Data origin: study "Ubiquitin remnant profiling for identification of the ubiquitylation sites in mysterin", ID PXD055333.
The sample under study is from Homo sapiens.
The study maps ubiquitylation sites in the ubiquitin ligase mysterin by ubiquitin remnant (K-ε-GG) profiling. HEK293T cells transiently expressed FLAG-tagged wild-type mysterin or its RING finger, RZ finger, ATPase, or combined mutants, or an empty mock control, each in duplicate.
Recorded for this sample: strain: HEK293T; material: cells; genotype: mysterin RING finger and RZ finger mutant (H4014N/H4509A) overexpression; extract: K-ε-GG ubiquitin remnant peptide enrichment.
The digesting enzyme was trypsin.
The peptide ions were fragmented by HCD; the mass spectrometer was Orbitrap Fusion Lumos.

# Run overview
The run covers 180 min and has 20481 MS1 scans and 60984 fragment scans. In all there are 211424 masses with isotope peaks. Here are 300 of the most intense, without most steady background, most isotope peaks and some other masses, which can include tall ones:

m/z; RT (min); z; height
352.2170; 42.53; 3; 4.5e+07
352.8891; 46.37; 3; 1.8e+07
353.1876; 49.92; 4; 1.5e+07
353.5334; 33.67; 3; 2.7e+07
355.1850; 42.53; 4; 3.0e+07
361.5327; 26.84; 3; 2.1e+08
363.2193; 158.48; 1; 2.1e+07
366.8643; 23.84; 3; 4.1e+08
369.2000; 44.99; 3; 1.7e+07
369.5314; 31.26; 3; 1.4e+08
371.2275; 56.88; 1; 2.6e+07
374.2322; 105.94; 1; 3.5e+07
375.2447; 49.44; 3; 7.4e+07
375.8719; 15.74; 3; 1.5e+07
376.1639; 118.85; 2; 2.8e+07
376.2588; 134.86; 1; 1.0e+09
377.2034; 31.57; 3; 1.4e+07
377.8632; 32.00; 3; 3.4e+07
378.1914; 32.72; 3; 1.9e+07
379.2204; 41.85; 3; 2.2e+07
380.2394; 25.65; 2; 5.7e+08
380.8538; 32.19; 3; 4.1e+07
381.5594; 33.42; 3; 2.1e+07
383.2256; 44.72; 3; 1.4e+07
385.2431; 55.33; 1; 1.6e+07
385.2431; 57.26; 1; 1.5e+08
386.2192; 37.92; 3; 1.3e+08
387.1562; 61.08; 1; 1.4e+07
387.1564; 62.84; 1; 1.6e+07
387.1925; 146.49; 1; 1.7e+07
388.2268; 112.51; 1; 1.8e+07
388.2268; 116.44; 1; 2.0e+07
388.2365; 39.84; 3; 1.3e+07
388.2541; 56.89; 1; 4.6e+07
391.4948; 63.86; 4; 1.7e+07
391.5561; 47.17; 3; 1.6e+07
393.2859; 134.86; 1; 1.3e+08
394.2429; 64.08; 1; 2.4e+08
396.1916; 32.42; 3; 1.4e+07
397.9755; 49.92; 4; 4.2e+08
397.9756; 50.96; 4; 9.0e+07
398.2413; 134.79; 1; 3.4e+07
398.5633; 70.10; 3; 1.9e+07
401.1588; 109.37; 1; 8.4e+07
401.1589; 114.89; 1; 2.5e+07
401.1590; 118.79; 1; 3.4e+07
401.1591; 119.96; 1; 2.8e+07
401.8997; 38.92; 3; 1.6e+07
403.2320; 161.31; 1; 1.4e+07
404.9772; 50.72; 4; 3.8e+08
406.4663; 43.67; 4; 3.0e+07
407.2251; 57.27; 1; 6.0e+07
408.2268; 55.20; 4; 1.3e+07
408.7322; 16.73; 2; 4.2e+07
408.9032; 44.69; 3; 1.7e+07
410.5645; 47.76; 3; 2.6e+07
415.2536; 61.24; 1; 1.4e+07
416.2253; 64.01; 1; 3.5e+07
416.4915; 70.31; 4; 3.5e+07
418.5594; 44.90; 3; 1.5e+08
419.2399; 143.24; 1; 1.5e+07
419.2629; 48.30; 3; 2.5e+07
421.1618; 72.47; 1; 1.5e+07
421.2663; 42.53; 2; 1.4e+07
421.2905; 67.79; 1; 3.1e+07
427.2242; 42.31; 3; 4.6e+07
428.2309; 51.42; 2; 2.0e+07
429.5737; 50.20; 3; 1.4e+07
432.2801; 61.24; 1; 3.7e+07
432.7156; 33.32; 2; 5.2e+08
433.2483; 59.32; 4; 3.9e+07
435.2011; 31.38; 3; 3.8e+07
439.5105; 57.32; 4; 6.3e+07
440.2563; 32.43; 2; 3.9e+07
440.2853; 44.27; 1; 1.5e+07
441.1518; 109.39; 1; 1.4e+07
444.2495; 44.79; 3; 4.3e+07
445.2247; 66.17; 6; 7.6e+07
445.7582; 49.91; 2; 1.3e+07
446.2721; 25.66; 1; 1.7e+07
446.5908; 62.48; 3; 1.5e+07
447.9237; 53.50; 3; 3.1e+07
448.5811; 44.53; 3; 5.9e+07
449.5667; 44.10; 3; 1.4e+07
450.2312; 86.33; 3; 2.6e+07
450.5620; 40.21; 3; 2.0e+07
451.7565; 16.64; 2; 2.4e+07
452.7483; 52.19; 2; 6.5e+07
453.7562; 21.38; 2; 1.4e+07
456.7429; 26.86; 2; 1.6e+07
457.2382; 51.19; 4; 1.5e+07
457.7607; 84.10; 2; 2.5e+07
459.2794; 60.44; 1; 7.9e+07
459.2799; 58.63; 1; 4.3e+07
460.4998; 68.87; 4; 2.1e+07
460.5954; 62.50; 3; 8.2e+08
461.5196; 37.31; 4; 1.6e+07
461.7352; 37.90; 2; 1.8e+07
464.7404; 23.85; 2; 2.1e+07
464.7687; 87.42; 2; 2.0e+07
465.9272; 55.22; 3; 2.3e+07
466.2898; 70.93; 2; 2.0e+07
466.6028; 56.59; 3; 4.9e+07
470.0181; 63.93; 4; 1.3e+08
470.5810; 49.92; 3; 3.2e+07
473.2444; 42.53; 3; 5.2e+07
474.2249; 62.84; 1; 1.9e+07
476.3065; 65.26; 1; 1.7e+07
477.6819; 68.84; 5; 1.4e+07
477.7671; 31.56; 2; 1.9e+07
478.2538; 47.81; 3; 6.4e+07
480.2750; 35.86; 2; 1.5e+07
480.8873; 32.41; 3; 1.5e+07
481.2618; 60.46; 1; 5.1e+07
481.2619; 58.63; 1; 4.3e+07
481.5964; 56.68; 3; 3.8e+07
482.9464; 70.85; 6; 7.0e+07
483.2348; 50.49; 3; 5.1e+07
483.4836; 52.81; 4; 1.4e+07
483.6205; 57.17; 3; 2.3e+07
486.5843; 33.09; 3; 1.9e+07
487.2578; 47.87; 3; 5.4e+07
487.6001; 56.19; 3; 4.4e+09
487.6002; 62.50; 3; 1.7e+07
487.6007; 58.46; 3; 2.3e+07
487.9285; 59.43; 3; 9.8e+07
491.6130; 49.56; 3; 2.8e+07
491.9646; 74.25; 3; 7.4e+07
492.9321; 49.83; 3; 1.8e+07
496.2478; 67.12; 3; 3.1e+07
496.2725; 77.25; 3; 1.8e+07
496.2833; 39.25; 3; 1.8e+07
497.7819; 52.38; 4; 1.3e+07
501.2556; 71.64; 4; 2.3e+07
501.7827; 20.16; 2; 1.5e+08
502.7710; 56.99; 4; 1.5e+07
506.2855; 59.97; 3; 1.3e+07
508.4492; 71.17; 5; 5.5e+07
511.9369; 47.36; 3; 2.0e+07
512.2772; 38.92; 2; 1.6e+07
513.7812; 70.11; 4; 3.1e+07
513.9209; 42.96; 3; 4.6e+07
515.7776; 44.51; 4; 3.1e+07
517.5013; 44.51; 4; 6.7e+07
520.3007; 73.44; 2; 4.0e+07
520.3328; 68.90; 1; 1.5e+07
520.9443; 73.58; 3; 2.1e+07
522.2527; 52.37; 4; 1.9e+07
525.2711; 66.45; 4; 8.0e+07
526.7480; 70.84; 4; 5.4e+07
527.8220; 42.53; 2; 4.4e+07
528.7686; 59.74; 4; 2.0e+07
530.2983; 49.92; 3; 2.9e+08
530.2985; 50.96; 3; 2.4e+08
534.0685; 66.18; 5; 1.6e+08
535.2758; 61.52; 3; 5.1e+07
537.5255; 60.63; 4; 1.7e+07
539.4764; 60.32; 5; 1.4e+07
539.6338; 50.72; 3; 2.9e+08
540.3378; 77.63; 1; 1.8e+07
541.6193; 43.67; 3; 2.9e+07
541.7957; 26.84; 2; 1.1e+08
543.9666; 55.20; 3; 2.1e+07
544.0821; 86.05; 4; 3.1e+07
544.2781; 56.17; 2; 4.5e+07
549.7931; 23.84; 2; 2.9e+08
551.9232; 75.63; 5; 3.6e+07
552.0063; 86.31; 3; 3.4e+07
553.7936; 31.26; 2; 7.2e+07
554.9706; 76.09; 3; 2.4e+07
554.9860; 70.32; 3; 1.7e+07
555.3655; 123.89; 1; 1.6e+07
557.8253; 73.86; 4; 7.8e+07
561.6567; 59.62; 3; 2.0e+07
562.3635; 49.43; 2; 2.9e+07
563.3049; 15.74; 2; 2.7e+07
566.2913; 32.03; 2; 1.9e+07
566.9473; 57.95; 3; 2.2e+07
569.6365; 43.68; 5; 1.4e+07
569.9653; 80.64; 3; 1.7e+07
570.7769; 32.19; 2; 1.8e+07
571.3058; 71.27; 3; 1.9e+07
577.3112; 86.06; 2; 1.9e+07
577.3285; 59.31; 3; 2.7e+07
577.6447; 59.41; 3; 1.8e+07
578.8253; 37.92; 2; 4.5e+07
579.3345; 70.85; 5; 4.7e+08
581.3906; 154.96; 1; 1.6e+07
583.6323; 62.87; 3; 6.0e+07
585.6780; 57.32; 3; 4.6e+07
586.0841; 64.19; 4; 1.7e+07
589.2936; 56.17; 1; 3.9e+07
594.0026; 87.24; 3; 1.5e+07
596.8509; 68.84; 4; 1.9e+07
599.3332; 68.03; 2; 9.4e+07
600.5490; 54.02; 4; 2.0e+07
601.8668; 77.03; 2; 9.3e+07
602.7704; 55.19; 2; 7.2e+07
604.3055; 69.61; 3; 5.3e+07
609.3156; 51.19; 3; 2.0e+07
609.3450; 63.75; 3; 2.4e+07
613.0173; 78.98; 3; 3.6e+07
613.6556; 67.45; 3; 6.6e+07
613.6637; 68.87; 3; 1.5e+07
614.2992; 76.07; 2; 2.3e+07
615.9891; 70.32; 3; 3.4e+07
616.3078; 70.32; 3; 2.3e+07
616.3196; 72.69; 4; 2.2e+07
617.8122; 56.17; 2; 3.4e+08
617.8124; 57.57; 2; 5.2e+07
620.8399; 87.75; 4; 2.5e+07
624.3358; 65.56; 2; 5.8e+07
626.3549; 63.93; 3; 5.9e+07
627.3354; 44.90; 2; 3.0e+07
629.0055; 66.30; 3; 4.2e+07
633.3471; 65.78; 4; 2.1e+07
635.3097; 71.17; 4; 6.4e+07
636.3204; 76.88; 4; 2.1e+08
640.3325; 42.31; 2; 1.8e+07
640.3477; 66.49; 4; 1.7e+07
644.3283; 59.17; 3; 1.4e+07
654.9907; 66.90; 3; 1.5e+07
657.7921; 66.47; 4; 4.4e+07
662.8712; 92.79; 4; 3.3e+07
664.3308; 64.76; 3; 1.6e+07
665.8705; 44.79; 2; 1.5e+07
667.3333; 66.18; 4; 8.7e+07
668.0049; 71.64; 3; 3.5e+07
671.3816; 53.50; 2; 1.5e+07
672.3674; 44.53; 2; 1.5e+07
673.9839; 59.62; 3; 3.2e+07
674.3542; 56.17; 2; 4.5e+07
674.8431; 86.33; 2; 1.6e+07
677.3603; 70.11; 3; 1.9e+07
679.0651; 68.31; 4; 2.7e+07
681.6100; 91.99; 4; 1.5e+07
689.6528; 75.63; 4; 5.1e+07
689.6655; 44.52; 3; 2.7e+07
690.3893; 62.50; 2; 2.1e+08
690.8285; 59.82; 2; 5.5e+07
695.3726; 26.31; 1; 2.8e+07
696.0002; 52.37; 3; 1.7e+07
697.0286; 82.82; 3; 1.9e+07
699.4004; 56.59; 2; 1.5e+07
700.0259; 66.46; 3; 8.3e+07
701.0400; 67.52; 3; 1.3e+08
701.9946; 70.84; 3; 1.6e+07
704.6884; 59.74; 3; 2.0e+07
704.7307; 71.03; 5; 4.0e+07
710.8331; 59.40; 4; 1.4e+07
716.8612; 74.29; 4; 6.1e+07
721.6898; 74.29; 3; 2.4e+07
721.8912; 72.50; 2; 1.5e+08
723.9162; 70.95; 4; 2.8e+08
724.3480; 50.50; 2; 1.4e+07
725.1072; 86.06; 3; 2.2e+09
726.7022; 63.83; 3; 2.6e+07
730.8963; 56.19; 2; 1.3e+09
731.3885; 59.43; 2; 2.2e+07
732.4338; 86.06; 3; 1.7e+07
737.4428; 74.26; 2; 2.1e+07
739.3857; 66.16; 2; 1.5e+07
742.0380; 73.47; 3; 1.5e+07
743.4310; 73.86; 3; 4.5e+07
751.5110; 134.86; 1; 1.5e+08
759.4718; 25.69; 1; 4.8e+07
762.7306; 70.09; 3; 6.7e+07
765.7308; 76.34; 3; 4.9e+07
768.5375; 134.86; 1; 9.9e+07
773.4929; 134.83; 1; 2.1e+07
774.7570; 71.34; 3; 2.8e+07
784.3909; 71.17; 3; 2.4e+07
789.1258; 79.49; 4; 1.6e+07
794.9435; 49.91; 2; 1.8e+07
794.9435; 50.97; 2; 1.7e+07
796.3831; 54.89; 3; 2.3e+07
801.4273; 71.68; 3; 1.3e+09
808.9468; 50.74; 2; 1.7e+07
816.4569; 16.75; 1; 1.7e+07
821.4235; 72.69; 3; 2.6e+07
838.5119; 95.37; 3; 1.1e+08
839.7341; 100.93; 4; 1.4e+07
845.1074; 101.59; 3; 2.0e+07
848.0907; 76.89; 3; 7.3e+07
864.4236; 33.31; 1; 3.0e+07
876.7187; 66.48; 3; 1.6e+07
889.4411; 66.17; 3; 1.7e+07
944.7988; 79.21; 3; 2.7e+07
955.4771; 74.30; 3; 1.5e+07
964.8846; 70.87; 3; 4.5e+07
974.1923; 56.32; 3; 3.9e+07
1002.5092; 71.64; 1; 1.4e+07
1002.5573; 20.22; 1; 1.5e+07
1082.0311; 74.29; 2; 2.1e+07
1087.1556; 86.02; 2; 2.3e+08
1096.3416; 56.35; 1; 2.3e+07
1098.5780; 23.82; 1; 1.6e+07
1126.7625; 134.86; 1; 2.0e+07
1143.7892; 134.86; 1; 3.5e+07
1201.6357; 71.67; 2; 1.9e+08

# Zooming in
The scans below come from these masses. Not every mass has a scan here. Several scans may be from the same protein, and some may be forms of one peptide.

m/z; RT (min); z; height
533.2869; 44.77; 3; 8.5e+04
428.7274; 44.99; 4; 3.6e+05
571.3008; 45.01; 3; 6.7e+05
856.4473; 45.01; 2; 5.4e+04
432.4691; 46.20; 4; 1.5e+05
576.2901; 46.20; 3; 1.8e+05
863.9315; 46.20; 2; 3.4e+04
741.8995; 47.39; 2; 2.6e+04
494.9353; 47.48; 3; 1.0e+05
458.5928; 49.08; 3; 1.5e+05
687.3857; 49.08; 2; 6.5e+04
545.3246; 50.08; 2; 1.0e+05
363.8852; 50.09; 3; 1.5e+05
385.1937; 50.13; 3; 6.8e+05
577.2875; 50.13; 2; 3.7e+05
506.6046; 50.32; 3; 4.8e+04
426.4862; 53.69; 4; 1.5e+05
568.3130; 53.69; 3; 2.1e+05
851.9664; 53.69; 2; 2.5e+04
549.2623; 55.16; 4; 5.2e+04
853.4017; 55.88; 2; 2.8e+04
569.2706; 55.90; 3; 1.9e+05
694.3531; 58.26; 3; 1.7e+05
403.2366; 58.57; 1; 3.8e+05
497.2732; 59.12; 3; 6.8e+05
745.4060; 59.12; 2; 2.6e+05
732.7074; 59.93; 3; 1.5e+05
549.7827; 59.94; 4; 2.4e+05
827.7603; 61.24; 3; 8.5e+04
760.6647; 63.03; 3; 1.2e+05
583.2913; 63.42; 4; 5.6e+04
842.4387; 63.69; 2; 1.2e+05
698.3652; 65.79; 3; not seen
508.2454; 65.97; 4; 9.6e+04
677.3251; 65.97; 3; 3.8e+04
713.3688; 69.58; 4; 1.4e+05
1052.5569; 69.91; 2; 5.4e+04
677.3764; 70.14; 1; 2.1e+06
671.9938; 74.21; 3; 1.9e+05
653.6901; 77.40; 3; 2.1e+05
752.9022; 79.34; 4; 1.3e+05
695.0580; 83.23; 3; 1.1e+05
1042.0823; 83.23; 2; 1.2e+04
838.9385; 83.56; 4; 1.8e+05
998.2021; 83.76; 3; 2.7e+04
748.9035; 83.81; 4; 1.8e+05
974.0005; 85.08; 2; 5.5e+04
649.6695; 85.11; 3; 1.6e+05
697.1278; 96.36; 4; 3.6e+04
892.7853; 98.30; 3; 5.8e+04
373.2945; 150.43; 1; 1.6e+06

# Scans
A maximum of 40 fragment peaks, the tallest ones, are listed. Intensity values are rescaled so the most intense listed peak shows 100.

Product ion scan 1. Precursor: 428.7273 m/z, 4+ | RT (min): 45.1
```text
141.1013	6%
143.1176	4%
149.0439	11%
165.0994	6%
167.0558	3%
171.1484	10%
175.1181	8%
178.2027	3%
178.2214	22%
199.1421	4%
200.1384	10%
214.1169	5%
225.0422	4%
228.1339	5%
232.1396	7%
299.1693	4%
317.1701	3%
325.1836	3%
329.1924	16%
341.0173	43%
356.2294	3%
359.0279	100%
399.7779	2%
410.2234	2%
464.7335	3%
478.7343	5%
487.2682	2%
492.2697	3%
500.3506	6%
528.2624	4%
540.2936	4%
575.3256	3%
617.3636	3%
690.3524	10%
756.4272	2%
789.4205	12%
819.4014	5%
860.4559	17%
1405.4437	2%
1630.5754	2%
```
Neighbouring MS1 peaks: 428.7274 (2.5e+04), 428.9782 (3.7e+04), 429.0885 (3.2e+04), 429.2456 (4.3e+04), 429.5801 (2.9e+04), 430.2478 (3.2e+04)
Peaks accounted for:
165.10	y3++
175.12	y1
232.14	y2
329.19	y3
356.23	b2
478.73	b7++
487.27	y5
528.26	b8++
540.29	y6-H2O
756.43	y8
819.40	b6
Top candidate: K[GG]LDYGQHVVAGTPGR
Probability correct: 99%

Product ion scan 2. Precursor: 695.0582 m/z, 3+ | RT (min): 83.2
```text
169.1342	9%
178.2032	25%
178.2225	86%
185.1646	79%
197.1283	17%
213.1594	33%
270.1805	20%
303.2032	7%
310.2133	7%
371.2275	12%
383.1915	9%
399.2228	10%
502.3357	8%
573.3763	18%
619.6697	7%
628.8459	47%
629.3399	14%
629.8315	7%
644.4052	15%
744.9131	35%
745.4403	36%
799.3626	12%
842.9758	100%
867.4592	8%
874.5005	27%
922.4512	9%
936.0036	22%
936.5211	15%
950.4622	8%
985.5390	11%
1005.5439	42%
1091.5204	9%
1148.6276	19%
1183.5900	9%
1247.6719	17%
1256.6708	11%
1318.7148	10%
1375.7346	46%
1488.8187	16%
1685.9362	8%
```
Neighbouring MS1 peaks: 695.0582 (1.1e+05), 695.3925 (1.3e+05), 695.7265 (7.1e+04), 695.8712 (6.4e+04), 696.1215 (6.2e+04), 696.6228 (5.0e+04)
Peaks accounted for:
169.13	int(PV-CO)
185.16	a2
197.13	int(PV)
213.16	b2
270.18	b3
310.21	int(PVL)
371.23	a4
383.19	int(VGEP)
399.22	b4
502.34	y4
573.38	y5
644.41	y6
744.91	y13++
842.98	y15++
874.50	y8
936.00	y17++
985.54	y18++
1005.54	y9
1247.67	y10
1318.71	y11
1375.73	y12
1488.82	y13
Top candidate: LVGEPVLGAK[GG]METAATLLR
Probability correct: 99%

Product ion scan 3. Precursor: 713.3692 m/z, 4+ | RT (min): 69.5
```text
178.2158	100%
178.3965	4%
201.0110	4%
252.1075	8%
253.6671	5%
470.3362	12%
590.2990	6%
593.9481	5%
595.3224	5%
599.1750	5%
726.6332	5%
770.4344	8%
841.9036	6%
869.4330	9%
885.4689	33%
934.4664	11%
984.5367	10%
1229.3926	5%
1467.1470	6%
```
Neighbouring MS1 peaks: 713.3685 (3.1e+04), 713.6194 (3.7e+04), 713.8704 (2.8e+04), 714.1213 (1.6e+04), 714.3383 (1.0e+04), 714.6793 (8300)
Peaks accounted for:
252.11	b2
470.34	y4
770.43	y7
841.90	b14++
885.47	y8
984.54	y9
Top candidate: NHLTQFSPHFK[GG]SGSLAVDNADPILK
Probability correct: 90%

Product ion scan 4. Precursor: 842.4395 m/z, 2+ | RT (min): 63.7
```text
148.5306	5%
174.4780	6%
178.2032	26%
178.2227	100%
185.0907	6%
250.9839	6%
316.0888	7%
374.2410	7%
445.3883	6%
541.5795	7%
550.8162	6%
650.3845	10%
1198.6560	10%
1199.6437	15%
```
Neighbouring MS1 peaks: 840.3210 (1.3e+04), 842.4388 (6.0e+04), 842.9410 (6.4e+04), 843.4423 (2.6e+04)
Peaks accounted for:
374.24	y3
650.38	y5
1198.66	y10
Top candidate: GADK[GG]SSNFLYLQVK
Probability correct: 60%

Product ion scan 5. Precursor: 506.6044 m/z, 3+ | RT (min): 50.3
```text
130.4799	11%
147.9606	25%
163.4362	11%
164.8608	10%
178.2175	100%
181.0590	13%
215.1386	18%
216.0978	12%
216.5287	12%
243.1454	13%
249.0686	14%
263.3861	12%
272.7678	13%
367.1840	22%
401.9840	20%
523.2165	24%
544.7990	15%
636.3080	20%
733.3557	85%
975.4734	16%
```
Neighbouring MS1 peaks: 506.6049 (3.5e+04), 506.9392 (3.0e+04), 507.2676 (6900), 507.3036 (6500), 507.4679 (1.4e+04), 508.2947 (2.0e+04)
Peaks accounted for:
215.14	int(TI)
216.10	b2
367.18	y6++
523.22	y4
544.80	y8++
636.31	y5
733.36	y6
975.47	y7
Top candidate: SQTILK[GG]PLSEC[Carbamidomethyl]K
Probability correct: 99%

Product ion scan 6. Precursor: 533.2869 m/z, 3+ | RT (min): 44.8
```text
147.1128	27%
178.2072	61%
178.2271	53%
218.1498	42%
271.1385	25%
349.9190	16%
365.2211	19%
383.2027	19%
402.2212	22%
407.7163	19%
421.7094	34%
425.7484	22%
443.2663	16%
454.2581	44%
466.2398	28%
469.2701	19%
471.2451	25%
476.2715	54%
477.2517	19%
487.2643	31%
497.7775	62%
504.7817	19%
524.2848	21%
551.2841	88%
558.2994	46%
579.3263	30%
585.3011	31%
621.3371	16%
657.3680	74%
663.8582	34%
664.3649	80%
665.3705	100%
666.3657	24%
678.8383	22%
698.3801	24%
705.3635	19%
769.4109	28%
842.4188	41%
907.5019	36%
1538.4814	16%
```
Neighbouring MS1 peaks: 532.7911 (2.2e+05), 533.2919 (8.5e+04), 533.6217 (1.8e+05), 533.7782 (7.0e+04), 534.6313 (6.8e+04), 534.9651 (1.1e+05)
Relative to scan 1, the neutral mass is about 114.04 Da lighter. Shared peaks include scan 1's y5. Shifted by that mass, divided by the ion's charge: that scan's b6 to 705.36, b7++ to 421.71, b8++ to 471.25.
Peaks accounted for:
271.14	y6-NH3++
421.71	b7++
471.25	b8++
487.26	y5
558.30	y6
657.37	y7
678.84	y13++
705.36	b6
842.42	b7
Top candidate: KLDYGQHVVAGTPGR
Probability correct: 90%

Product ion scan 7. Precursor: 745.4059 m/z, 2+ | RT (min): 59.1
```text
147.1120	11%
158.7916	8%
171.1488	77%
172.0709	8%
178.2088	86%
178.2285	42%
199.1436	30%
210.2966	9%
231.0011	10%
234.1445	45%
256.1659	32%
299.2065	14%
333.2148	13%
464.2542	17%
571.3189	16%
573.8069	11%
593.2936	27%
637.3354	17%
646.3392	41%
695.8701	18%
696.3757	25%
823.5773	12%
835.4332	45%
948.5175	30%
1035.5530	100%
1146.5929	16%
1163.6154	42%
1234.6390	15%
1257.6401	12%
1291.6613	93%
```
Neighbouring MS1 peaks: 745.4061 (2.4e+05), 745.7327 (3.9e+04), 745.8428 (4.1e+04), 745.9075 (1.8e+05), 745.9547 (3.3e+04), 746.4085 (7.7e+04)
Peaks accounted for:
147.11	y1
171.15	a2
199.14	b2
234.14	y2
256.17	b3
333.21	y3
464.25	y4
571.32	int(QSLK[GG])
593.29	y5
637.34	y11-H2O++
646.34	y11++
695.87	y12++
696.38	y12++ isotope
835.43	y6
948.52	y7
1035.55	y8
1146.59	y9-NH3
1163.62	y9
1234.64	y10
1291.66	y11
Top candidate: VVGAQSLK[GG]EMVSK
Probability correct: 99%

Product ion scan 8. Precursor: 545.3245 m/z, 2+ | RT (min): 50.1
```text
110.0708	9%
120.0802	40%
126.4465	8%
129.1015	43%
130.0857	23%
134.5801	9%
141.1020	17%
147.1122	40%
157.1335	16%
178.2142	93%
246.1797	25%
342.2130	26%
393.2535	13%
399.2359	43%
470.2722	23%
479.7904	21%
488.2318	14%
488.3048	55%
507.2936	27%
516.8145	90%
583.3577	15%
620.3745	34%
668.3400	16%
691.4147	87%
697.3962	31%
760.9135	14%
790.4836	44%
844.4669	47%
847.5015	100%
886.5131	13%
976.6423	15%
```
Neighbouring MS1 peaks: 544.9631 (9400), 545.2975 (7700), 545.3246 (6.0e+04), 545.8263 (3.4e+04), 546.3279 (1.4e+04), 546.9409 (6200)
Peaks accounted for:
120.08	immonium F
129.10	y1-H2O
130.09	y1-NH3
147.11	y1
246.18	y2
393.25	y3
399.24	b3
470.27	b4
507.29	y4
583.36	b5
620.37	y5
691.41	y6
697.40	b6
790.48	y7
844.47	b7
847.50	y8
Top candidate: K[GG]GVAINFVK
Probability correct: 99%

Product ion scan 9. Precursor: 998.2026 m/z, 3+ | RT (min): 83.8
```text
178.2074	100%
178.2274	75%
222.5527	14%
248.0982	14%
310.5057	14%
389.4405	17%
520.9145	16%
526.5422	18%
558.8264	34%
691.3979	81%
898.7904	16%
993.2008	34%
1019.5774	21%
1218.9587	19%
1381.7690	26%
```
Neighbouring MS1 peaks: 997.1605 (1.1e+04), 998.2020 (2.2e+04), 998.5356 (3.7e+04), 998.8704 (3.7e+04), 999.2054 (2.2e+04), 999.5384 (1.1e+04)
Peaks accounted for:
558.83	y12++
691.40	y15++
1019.58	y11
1381.77	y15
Top candidate: QFFLQFHFKMEKPPAPPSLPAGPPGVK
Probability correct: 60%

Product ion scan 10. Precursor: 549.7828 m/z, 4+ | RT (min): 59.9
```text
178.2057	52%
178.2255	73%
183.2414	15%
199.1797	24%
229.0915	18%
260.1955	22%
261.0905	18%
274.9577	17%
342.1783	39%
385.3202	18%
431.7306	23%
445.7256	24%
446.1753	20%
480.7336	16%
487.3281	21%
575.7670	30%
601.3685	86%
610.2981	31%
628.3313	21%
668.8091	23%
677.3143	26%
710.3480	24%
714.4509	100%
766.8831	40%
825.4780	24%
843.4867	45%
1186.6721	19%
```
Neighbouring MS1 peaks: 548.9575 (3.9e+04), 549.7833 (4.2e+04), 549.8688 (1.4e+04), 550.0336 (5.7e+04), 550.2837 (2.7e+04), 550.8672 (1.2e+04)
Peaks accounted for:
229.09	int(NN)
260.20	y2
261.09	int(ME)
342.18	int(INN)
445.73	b7-H2O++
487.33	y4
575.77	b9-H2O++
601.37	y5
668.81	b11-NH3++
677.31	b11++
714.45	y6
825.48	y7-H2O
843.49	y7
Top candidate: EASHK[GG]QIMENAEINNIIK
Probability correct: 90%

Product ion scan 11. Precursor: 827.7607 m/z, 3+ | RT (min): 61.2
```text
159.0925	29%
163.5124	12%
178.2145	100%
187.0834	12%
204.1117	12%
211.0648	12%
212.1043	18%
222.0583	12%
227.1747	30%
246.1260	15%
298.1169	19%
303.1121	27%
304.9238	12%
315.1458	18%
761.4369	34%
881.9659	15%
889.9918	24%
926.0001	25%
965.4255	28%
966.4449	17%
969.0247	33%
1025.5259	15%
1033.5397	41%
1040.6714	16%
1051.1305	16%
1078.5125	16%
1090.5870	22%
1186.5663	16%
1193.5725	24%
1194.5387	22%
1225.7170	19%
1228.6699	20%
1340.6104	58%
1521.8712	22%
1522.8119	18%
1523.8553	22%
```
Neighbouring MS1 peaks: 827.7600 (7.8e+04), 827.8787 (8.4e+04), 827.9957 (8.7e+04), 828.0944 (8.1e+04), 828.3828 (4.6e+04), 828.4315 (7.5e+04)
Peaks accounted for:
159.09	immonium W
303.11	b3
315.15	int(GAW)
761.44	y13++
889.99	y15++
969.02	y17++
1033.54	y18++
1225.72	y9
1521.87	y13
Top candidate: AAC[Carbamidomethyl]LESAQEPAGAWGNK[GG]IRPIK
Probability correct: 65%
Not ruled out: AAC[Carbamidomethyl]LESAQEPAGAWGNKIRPIK[GG], probability 20%
Positional isomers that this scan does not fully resolve.

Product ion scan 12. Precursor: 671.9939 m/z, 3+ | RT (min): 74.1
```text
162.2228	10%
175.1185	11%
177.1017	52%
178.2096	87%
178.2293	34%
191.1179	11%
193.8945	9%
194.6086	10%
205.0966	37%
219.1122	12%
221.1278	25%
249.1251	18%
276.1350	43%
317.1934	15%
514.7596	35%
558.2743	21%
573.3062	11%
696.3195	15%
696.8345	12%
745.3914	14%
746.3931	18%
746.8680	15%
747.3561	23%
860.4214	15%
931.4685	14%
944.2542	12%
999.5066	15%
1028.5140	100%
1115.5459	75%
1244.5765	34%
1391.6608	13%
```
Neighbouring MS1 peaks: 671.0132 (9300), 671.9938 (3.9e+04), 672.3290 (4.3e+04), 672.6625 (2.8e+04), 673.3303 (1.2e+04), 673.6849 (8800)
Peaks accounted for:
175.12	y1
177.10	a2
191.12	int(FA-CO)
205.10	b2
219.11	int(FA)
221.13	int(TF-CO)
249.13	int(TF)
276.14	b3
317.19	y3
514.76	y9++
558.27	y10++
696.32	y12++
745.39	y6
746.87	y13++
860.42	y7
931.47	y8
1028.51	y9
1115.55	y10
1244.58	y11
1391.66	y12
Top candidate: GFAFVTFESPADAK[GG]DAAR
Probability correct: 99%

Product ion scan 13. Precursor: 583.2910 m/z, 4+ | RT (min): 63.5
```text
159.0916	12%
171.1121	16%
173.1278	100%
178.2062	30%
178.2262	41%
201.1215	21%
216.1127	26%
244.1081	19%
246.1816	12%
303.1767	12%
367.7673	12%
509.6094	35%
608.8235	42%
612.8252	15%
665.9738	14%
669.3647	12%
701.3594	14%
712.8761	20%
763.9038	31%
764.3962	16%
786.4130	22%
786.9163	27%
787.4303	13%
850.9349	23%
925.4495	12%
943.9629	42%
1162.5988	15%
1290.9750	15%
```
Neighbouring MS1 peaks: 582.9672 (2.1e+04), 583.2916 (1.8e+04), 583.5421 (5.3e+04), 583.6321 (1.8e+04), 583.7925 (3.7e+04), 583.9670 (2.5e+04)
Peaks accounted for:
159.09	immonium W
171.11	int(IG)
173.13	a2
201.12	b2
216.11	int(GW-CO)
244.11	int(GW)
246.18	y2
612.83	y10++
669.36	y11++
712.88	y12++
786.41	y13++
786.92	y13++ isotope
850.93	y14++
943.96	y16++
Top candidate: SIGWGEEFSLSK[GG]HPQGTEVK
Probability correct: 90%

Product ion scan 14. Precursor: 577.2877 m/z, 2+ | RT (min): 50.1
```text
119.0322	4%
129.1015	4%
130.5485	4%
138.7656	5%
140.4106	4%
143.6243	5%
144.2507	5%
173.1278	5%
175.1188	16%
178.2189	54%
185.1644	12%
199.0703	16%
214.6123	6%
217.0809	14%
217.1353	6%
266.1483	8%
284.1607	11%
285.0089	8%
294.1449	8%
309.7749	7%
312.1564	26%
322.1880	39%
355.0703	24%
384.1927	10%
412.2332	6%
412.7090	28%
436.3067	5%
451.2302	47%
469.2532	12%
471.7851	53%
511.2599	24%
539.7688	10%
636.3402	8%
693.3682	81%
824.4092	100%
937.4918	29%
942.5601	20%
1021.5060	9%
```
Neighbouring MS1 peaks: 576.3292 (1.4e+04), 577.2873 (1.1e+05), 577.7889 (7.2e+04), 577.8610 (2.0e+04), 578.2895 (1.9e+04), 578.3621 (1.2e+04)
Peaks accounted for:
175.12	y1
199.07	b2-H2O
217.08	b2
312.16	b3-H2O
322.19	y2
412.71	y5++
451.23	y3
469.25	y6++
693.37	y4
824.41	y5
937.49	y6
Top candidate: ESIMK[GG]EFR
Probability correct: 99%

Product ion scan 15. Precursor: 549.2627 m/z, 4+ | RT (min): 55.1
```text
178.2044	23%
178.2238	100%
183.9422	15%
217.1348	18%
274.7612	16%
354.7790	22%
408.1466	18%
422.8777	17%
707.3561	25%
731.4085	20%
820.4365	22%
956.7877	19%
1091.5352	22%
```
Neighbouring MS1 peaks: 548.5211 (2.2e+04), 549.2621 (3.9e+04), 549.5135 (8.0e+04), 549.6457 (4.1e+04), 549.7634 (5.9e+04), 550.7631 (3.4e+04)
Peaks accounted for:
707.36	b5
820.44	b6
Top candidate: YGK[GG]IMIMTDQDQDGSHIK
Probability correct: 60%

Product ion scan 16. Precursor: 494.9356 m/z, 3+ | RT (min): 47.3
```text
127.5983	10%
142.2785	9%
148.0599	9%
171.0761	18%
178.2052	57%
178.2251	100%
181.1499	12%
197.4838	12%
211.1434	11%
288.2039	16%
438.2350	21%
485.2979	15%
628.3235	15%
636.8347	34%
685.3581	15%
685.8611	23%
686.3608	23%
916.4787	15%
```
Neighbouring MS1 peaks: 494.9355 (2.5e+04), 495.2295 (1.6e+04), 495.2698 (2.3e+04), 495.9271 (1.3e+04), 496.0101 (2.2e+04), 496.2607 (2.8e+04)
Peaks accounted for:
211.14	b2
288.20	y2
628.32	y10-NH3++
636.83	y10++
685.36	y11++
685.86	y11++ isotope
686.36	y11++ 2nd isotope
Top candidate: IPPDSEK[GG]SNLIR
Probability correct: 90%

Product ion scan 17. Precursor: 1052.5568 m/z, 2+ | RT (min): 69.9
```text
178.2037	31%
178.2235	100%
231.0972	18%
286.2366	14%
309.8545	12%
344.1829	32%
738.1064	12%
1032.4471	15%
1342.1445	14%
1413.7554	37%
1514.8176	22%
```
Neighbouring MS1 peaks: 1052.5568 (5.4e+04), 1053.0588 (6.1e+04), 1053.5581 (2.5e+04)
Peaks accounted for:
231.10	b2
344.18	b3
1413.76	y12
1514.82	y13
Top candidate: TEIVFTGEK[GG]EQLAQAVAR
Probability correct: 60%

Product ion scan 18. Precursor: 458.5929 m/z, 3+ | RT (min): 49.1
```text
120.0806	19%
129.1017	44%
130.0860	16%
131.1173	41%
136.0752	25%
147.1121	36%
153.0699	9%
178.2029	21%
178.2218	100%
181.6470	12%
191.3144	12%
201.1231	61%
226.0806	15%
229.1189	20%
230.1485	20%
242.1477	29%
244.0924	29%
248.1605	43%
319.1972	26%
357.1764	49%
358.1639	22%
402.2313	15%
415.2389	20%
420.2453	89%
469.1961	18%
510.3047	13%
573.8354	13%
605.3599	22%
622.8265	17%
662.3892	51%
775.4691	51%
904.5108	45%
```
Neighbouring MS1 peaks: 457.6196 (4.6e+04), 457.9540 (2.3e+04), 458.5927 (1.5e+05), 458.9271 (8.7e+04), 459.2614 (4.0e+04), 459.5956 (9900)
Peaks accounted for:
129.10	y1-H2O
130.09	y1-NH3
147.11	y1
201.12	int(DL-CO)
229.12	int(DL)
230.15	y2-H2O
242.15	b2
244.09	int(QD)
248.16	y2
319.20	y3
357.18	b3
358.16	int(DLE)
402.23	y4-H2O
420.25	y4
662.39	y5
775.47	y6
904.51	y7
Top candidate: LQDLELK[GG]TATK
Probability correct: 99%

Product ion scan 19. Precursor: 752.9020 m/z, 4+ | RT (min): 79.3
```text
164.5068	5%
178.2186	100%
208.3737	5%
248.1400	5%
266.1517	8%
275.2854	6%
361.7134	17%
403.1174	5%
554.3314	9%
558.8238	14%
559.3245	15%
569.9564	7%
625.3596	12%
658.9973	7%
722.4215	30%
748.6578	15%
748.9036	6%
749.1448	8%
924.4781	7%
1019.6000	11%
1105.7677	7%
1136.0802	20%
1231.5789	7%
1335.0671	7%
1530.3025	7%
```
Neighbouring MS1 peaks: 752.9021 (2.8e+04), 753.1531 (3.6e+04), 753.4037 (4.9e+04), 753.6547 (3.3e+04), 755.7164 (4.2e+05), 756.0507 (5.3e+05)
Peaks accounted for:
248.14	a2
266.15	int(PPA)
361.71	y8++
554.33	y6
558.82	y12++
559.32	y12++ isotope
625.36	y7
722.42	y8
1019.60	y11
Top candidate: QFFLQFHFKM[Oxidation]EKPPAPPSLPAGPPGVK
Probability correct: 60%

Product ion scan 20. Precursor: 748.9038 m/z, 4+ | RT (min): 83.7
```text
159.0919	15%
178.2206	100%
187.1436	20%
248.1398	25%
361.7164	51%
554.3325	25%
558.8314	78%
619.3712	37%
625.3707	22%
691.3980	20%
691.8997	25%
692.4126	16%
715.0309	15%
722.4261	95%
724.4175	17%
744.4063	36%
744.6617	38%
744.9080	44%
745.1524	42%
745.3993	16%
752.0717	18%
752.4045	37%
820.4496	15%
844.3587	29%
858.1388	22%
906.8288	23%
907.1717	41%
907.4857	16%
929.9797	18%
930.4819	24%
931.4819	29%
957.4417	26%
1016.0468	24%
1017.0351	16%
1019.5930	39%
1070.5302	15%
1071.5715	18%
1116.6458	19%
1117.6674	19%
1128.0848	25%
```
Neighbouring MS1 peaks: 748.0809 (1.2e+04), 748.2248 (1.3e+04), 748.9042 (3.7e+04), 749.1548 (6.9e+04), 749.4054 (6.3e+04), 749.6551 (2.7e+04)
Peaks accounted for:
248.14	a2
361.72	y8++
554.33	y6
558.83	y12++
625.37	y7
691.40	y15++
691.90	y15++ isotope
722.43	y8
744.41	precursor-H2O++++
744.66	precursor-H2O++++ isotope
744.91	precursor-H2O++++ 2nd isotope
745.15	precursor-H2O++++ 3rd isotope
929.98	b15-H2O++
930.48	b15-NH3++
1019.59	y11
1116.65	y12
Top candidate: QFFLQFHFKMEKPPAPPSLPAGPPGVK
Probability correct: 60%

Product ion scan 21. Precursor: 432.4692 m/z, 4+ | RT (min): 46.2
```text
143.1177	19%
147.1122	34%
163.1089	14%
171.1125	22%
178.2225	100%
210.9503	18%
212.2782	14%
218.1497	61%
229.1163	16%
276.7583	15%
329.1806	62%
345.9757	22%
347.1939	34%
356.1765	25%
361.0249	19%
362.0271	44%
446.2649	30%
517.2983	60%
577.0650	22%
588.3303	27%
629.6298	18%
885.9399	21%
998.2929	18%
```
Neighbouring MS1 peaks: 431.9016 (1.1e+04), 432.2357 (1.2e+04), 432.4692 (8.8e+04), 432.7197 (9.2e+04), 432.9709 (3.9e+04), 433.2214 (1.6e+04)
Peaks accounted for:
143.12	int(AV-CO)
147.11	y1
171.11	int(AV)
218.15	y2
229.12	int(VE)
329.18	y3-H2O
347.19	y3
446.26	y4
517.30	y5
588.33	y6
Top candidate: GAFHTK[GG]GYYAAVEAK
Probability correct: 90%

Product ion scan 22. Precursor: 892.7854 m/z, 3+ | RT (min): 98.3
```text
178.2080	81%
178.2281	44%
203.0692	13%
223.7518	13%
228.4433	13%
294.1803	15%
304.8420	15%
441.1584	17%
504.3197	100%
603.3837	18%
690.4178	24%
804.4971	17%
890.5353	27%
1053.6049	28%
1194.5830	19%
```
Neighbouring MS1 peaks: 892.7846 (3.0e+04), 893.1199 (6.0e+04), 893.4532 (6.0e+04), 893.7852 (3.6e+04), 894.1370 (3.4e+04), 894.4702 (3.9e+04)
Peaks accounted for:
294.18	y2
504.32	y4
603.38	y5
690.42	y6
890.54	y8
1053.60	y9
1194.58	b9
Top candidate: YMQK[GG]MVADLVENSYSISVPIFK
Probability correct: 90%

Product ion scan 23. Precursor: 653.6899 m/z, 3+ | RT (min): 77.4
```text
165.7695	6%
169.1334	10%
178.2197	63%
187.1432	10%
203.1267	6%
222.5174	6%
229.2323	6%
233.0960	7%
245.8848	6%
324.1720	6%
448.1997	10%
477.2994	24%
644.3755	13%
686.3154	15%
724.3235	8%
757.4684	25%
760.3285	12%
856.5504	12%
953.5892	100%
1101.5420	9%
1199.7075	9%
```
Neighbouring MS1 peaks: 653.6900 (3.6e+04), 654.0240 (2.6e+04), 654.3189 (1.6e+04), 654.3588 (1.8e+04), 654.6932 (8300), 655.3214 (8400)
Peaks accounted for:
477.30	y7++
644.38	y4
757.47	y5
760.33	b7
856.55	y6
953.59	y7
1199.71	y9
Top candidate: TTEAEEVFVPVLNIK[GG]R
Probability correct: 90%

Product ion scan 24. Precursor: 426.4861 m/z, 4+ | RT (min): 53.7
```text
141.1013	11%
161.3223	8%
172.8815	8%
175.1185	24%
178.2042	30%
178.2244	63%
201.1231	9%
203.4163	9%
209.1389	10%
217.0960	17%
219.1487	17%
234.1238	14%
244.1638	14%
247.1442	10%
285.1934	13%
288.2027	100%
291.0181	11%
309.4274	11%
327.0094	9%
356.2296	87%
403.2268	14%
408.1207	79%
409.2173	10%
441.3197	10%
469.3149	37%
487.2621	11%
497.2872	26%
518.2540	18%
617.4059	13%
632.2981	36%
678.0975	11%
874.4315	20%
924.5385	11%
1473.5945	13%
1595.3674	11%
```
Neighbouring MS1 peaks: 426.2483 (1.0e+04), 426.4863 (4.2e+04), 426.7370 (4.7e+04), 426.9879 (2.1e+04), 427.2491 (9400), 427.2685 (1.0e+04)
Peaks accounted for:
175.12	y1
219.15	int(FV-CO)
247.14	int(FV)
285.19	b3
288.20	y2
356.23	b4
403.23	y3
441.32	a5
469.31	b5
487.26	y7++
518.25	y4
632.30	y5
874.43	y6
Top candidate: KGVAINFVK[GG]NDDIR
Probability correct: 99%

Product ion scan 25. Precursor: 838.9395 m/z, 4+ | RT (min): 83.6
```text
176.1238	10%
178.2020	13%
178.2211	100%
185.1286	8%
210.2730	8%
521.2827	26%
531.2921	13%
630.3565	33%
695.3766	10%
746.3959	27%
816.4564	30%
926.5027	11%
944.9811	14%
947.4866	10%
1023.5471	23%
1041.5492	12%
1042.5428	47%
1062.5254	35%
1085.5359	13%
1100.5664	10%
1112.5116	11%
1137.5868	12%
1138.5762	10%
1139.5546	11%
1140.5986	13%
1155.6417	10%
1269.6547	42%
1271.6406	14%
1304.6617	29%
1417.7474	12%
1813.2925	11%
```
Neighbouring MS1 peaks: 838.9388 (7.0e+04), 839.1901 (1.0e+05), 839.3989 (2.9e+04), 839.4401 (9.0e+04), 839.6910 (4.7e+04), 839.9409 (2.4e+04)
Peaks accounted for:
185.13	b2
521.28	b5
531.29	y5
630.36	y6
746.40	b8
816.46	y8
1041.55	b11
1042.54	y18++
1062.53	y10
1269.65	b13
1304.66	y11
1417.75	y12
Top candidate: LAQAHPAGPPTLDPVNDLQLK[GG]DMSVVEGGLR
Probability correct: 90%

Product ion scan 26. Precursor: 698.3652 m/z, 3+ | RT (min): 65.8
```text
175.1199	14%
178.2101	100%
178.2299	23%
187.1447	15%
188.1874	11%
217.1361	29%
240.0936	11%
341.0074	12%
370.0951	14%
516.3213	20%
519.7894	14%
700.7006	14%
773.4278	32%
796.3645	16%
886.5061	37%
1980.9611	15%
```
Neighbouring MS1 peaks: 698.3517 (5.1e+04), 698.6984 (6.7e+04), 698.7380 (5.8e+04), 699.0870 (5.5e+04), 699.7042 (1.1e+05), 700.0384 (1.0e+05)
Peaks accounted for:
175.12	y1
217.14	a2
516.32	y3
773.43	y5
886.51	y6
Top candidate: MLNTLQTNAGYLEQVK[GG]R
Probability correct: 90%

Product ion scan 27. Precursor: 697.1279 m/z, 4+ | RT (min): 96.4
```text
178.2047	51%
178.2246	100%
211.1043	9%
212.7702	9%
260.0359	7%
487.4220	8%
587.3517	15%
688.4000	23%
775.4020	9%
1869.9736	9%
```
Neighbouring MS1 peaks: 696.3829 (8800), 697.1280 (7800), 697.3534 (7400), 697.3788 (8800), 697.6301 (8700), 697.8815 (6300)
Peaks accounted for:
587.35	y5
688.40	y6
1869.97	y17
Top candidate: FLALK[GG]QTPDFHTVIGDTVTGLLER
Probability correct: 60%

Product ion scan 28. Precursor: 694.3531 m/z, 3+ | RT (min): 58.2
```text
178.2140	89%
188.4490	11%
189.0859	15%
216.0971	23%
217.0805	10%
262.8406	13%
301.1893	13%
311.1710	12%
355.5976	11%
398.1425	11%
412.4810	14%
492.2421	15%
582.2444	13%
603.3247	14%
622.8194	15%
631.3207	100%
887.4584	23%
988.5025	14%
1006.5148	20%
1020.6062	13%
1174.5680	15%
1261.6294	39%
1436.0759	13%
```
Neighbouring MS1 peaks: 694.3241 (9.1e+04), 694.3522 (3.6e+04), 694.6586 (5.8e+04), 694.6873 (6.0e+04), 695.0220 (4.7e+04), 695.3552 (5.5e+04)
Peaks accounted for:
216.10	b3
311.17	b4-H2O
492.24	b5
631.32	y11++
988.50	y8-H2O
1006.51	y8
1261.63	y11
Top candidate: AGSLYLSGAPGTGK[GG]TAC[Carbamidomethyl]LSR
Probability correct: 60%

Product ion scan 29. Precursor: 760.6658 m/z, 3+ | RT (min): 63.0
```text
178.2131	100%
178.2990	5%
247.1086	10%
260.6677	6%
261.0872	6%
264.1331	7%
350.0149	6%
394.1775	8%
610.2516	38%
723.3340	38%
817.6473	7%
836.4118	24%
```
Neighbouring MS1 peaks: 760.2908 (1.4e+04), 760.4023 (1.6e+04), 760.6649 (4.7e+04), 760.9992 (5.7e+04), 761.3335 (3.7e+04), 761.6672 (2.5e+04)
Peaks accounted for:
264.13	a2
394.18	y3
610.25	y5
723.33	y6
836.41	y7
Top candidate: QYMEEENYDK[GG]IISEC[Carbamidomethyl]SK
Probability correct: 90%

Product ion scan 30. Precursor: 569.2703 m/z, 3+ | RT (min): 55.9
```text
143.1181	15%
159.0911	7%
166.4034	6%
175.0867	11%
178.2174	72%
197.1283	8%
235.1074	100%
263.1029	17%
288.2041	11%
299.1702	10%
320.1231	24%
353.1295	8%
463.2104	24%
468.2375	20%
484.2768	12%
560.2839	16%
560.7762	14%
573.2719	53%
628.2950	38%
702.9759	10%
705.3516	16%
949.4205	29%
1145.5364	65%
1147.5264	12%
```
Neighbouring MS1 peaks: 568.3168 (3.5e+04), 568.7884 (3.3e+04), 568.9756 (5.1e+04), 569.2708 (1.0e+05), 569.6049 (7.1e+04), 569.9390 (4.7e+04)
Peaks accounted for:
197.13	int(PV)
235.11	a2
263.10	b2
299.17	int(GIQ)
320.12	b3
463.21	y4
573.27	y9++
628.30	y10-H2O++
705.35	y5
949.42	y7
1145.54	y9
Top candidate: DFGIQPVEDK[GG]GAC[Carbamidomethyl]R
Probability correct: 90%

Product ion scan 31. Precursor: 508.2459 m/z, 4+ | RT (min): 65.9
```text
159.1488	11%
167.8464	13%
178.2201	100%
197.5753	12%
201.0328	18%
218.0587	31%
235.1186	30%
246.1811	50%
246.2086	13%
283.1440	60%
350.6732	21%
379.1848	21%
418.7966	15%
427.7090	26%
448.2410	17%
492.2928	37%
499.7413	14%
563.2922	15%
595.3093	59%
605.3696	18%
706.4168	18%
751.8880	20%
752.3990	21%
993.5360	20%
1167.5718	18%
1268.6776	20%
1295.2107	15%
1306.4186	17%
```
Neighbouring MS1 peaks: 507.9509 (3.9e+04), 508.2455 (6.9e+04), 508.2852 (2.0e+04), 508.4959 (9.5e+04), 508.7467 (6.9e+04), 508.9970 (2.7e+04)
Peaks accounted for:
218.06	b2
246.18	y2
448.24	y4
595.31	y5
751.89	y12++
1268.68	y10
Top candidate: GC[Carbamidomethyl]FYPHAFNVK[GG]FSDVK
Probability correct: 90%

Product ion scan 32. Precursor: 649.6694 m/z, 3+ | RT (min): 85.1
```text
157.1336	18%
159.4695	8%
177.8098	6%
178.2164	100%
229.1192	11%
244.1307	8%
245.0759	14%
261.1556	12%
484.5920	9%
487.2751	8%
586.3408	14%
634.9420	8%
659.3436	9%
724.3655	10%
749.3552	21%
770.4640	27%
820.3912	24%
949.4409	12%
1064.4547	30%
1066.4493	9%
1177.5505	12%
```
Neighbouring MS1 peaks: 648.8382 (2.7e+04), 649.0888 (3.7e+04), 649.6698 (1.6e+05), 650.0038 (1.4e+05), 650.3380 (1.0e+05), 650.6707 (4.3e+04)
Peaks accounted for:
157.13	a2
229.12	int(LD)
244.13	y2-NH3
245.08	int(DE)
261.16	y2
487.28	y4-H2O
586.34	int(K[GG]MLV)
749.36	y6
770.46	b6
820.39	y7
949.44	y8
1064.45	y9
1177.55	y10
Top candidate: AIK[GG]MLVLDEADEMLNK
Probability correct: 90%

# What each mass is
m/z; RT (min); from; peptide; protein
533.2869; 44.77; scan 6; KLDYGQHVVAGTPGR; EIF4A3
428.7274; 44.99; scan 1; K[GG]LDYGQHVVAGTPGR; EIF4A3
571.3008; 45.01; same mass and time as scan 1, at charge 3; K[GG]LDYGQHVVAGTPGR; EIF4A3
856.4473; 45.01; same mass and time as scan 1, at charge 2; K[GG]LDYGQHVVAGTPGR; EIF4A3
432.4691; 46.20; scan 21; GAFHTK[GG]GYYAAVEAK; SKIC2
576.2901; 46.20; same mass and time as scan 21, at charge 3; GAFHTK[GG]GYYAAVEAK; SKIC2
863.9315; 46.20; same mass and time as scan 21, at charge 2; GAFHTK[GG]GYYAAVEAK; SKIC2
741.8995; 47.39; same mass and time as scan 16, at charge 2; IPPDSEK[GG]SNLIR; HDLBP
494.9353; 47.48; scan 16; IPPDSEK[GG]SNLIR; HDLBP
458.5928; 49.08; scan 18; LQDLELK[GG]TATK; HDLBP
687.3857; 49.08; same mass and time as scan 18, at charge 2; LQDLELK[GG]TATK; HDLBP
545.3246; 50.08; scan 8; K[GG]GVAINFVK; EIF4A3
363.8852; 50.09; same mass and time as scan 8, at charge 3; K[GG]GVAINFVK; EIF4A3
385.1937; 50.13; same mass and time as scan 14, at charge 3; ESIMK[GG]EFR; EIF4A3
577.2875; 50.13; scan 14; ESIMK[GG]EFR; EIF4A3
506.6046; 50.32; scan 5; SQTILK[GG]PLSEC[Carbamidomethyl]K; CDC6
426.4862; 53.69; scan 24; KGVAINFVK[GG]NDDIR; EIF4A3
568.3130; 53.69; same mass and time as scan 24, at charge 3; KGVAINFVK[GG]NDDIR; EIF4A3
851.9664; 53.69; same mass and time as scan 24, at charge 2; KGVAINFVK[GG]NDDIR; EIF4A3
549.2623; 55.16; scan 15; YGK[GG]IMIMTDQDQDGSHIK (uncertain); TOP2A (or a close relative), if the peptide is right
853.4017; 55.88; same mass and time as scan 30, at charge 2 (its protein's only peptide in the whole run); DFGIQPVEDK[GG]GAC[Carbamidomethyl]R; ATXN7L3B (rests on one peptide)
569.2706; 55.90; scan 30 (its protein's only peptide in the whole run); DFGIQPVEDK[GG]GAC[Carbamidomethyl]R; ATXN7L3B (rests on one peptide)
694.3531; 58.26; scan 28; AGSLYLSGAPGTGK[GG]TAC[Carbamidomethyl]LSR (uncertain); CDC6, if the peptide is right
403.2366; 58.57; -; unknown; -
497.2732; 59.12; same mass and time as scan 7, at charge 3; VVGAQSLK[GG]EMVSK; PGD
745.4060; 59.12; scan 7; VVGAQSLK[GG]EMVSK; PGD
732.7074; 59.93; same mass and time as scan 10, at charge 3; EASHK[GG]QIMENAEINNIIK; TOP2A (or a close relative)
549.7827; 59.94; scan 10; EASHK[GG]QIMENAEINNIIK; TOP2A (or a close relative)
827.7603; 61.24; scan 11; AAC[Carbamidomethyl]LESAQEPAGAWGNK[GG]IRPIK (site uncertain); HDLBP
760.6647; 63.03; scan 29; QYMEEENYDK[GG]IISEC[Carbamidomethyl]SK; TOMM70
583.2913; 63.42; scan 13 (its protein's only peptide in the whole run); SIGWGEEFSLSK[GG]HPQGTEVK; ZBTB8OS (rests on one peptide)
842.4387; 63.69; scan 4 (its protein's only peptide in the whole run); GADK[GG]SSNFLYLQVK (uncertain); HTATIP2 (or a close relative), if the peptide is right (rests on one peptide)
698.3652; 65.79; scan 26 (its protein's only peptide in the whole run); MLNTLQTNAGYLEQVK[GG]R; FPGS (rests on one peptide)
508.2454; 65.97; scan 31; GC[Carbamidomethyl]FYPHAFNVK[GG]FSDVK; CLP1
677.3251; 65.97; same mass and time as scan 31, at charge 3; GC[Carbamidomethyl]FYPHAFNVK[GG]FSDVK; CLP1
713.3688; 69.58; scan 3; NHLTQFSPHFK[GG]SGSLAVDNADPILK; AGL
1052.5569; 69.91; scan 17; TEIVFTGEK[GG]EQLAQAVAR (uncertain); HDLBP, if the peptide is right
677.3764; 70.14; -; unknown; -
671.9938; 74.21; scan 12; GFAFVTFESPADAK[GG]DAAR; RBMX (or a close relative)
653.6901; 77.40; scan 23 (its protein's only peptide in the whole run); TTEAEEVFVPVLNIK[GG]R; PRUNE1 (rests on one peptide)
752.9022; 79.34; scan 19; QFFLQFHFKM[Oxidation]EKPPAPPSLPAGPPGVK (uncertain); SF3A2, if the peptide is right
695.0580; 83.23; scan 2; LVGEPVLGAK[GG]METAATLLR; SKIC2
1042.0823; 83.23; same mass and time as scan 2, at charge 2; LVGEPVLGAK[GG]METAATLLR; SKIC2
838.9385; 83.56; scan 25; LAQAHPAGPPTLDPVNDLQLK[GG]DMSVVEGGLR; SKIC2
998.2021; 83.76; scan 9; QFFLQFHFKMEKPPAPPSLPAGPPGVK (uncertain); SF3A2, if the peptide is right
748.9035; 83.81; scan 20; QFFLQFHFKMEKPPAPPSLPAGPPGVK (uncertain); SF3A2, if the peptide is right
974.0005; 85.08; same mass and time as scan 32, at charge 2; AIK[GG]MLVLDEADEMLNK; EIF4A3
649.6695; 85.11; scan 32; AIK[GG]MLVLDEADEMLNK; EIF4A3
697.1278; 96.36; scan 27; FLALK[GG]QTPDFHTVIGDTVTGLLER (uncertain); NOL11, if the peptide is right
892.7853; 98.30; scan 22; YMQK[GG]MVADLVENSYSISVPIFK; HDLBP
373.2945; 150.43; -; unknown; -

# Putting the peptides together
- Scans 1, 6, 8, 14, 24 and 32: 5 peptides of Eukaryotic initiation factor 4A-III (EIF4A3, P38919). These scans cover residues 152-166, 180-195, 317-324 and 374-387 of its 411 residues.
- Scans 2, 21 and 25: 3 peptides of Superkiller complex protein 2 (SKIC2, Q15477). These scans cover residues 511-525, 971-1001 and 1216-1234 of its 1246 residues.
- Scans 11, 16, 18 and 22: 4 peptides of Vigilin (HDLBP, Q00341). These scans cover residues 51-72, 173-183, 471-482 and 569-590 of its 1268 residues. Scan 17 may belong here too.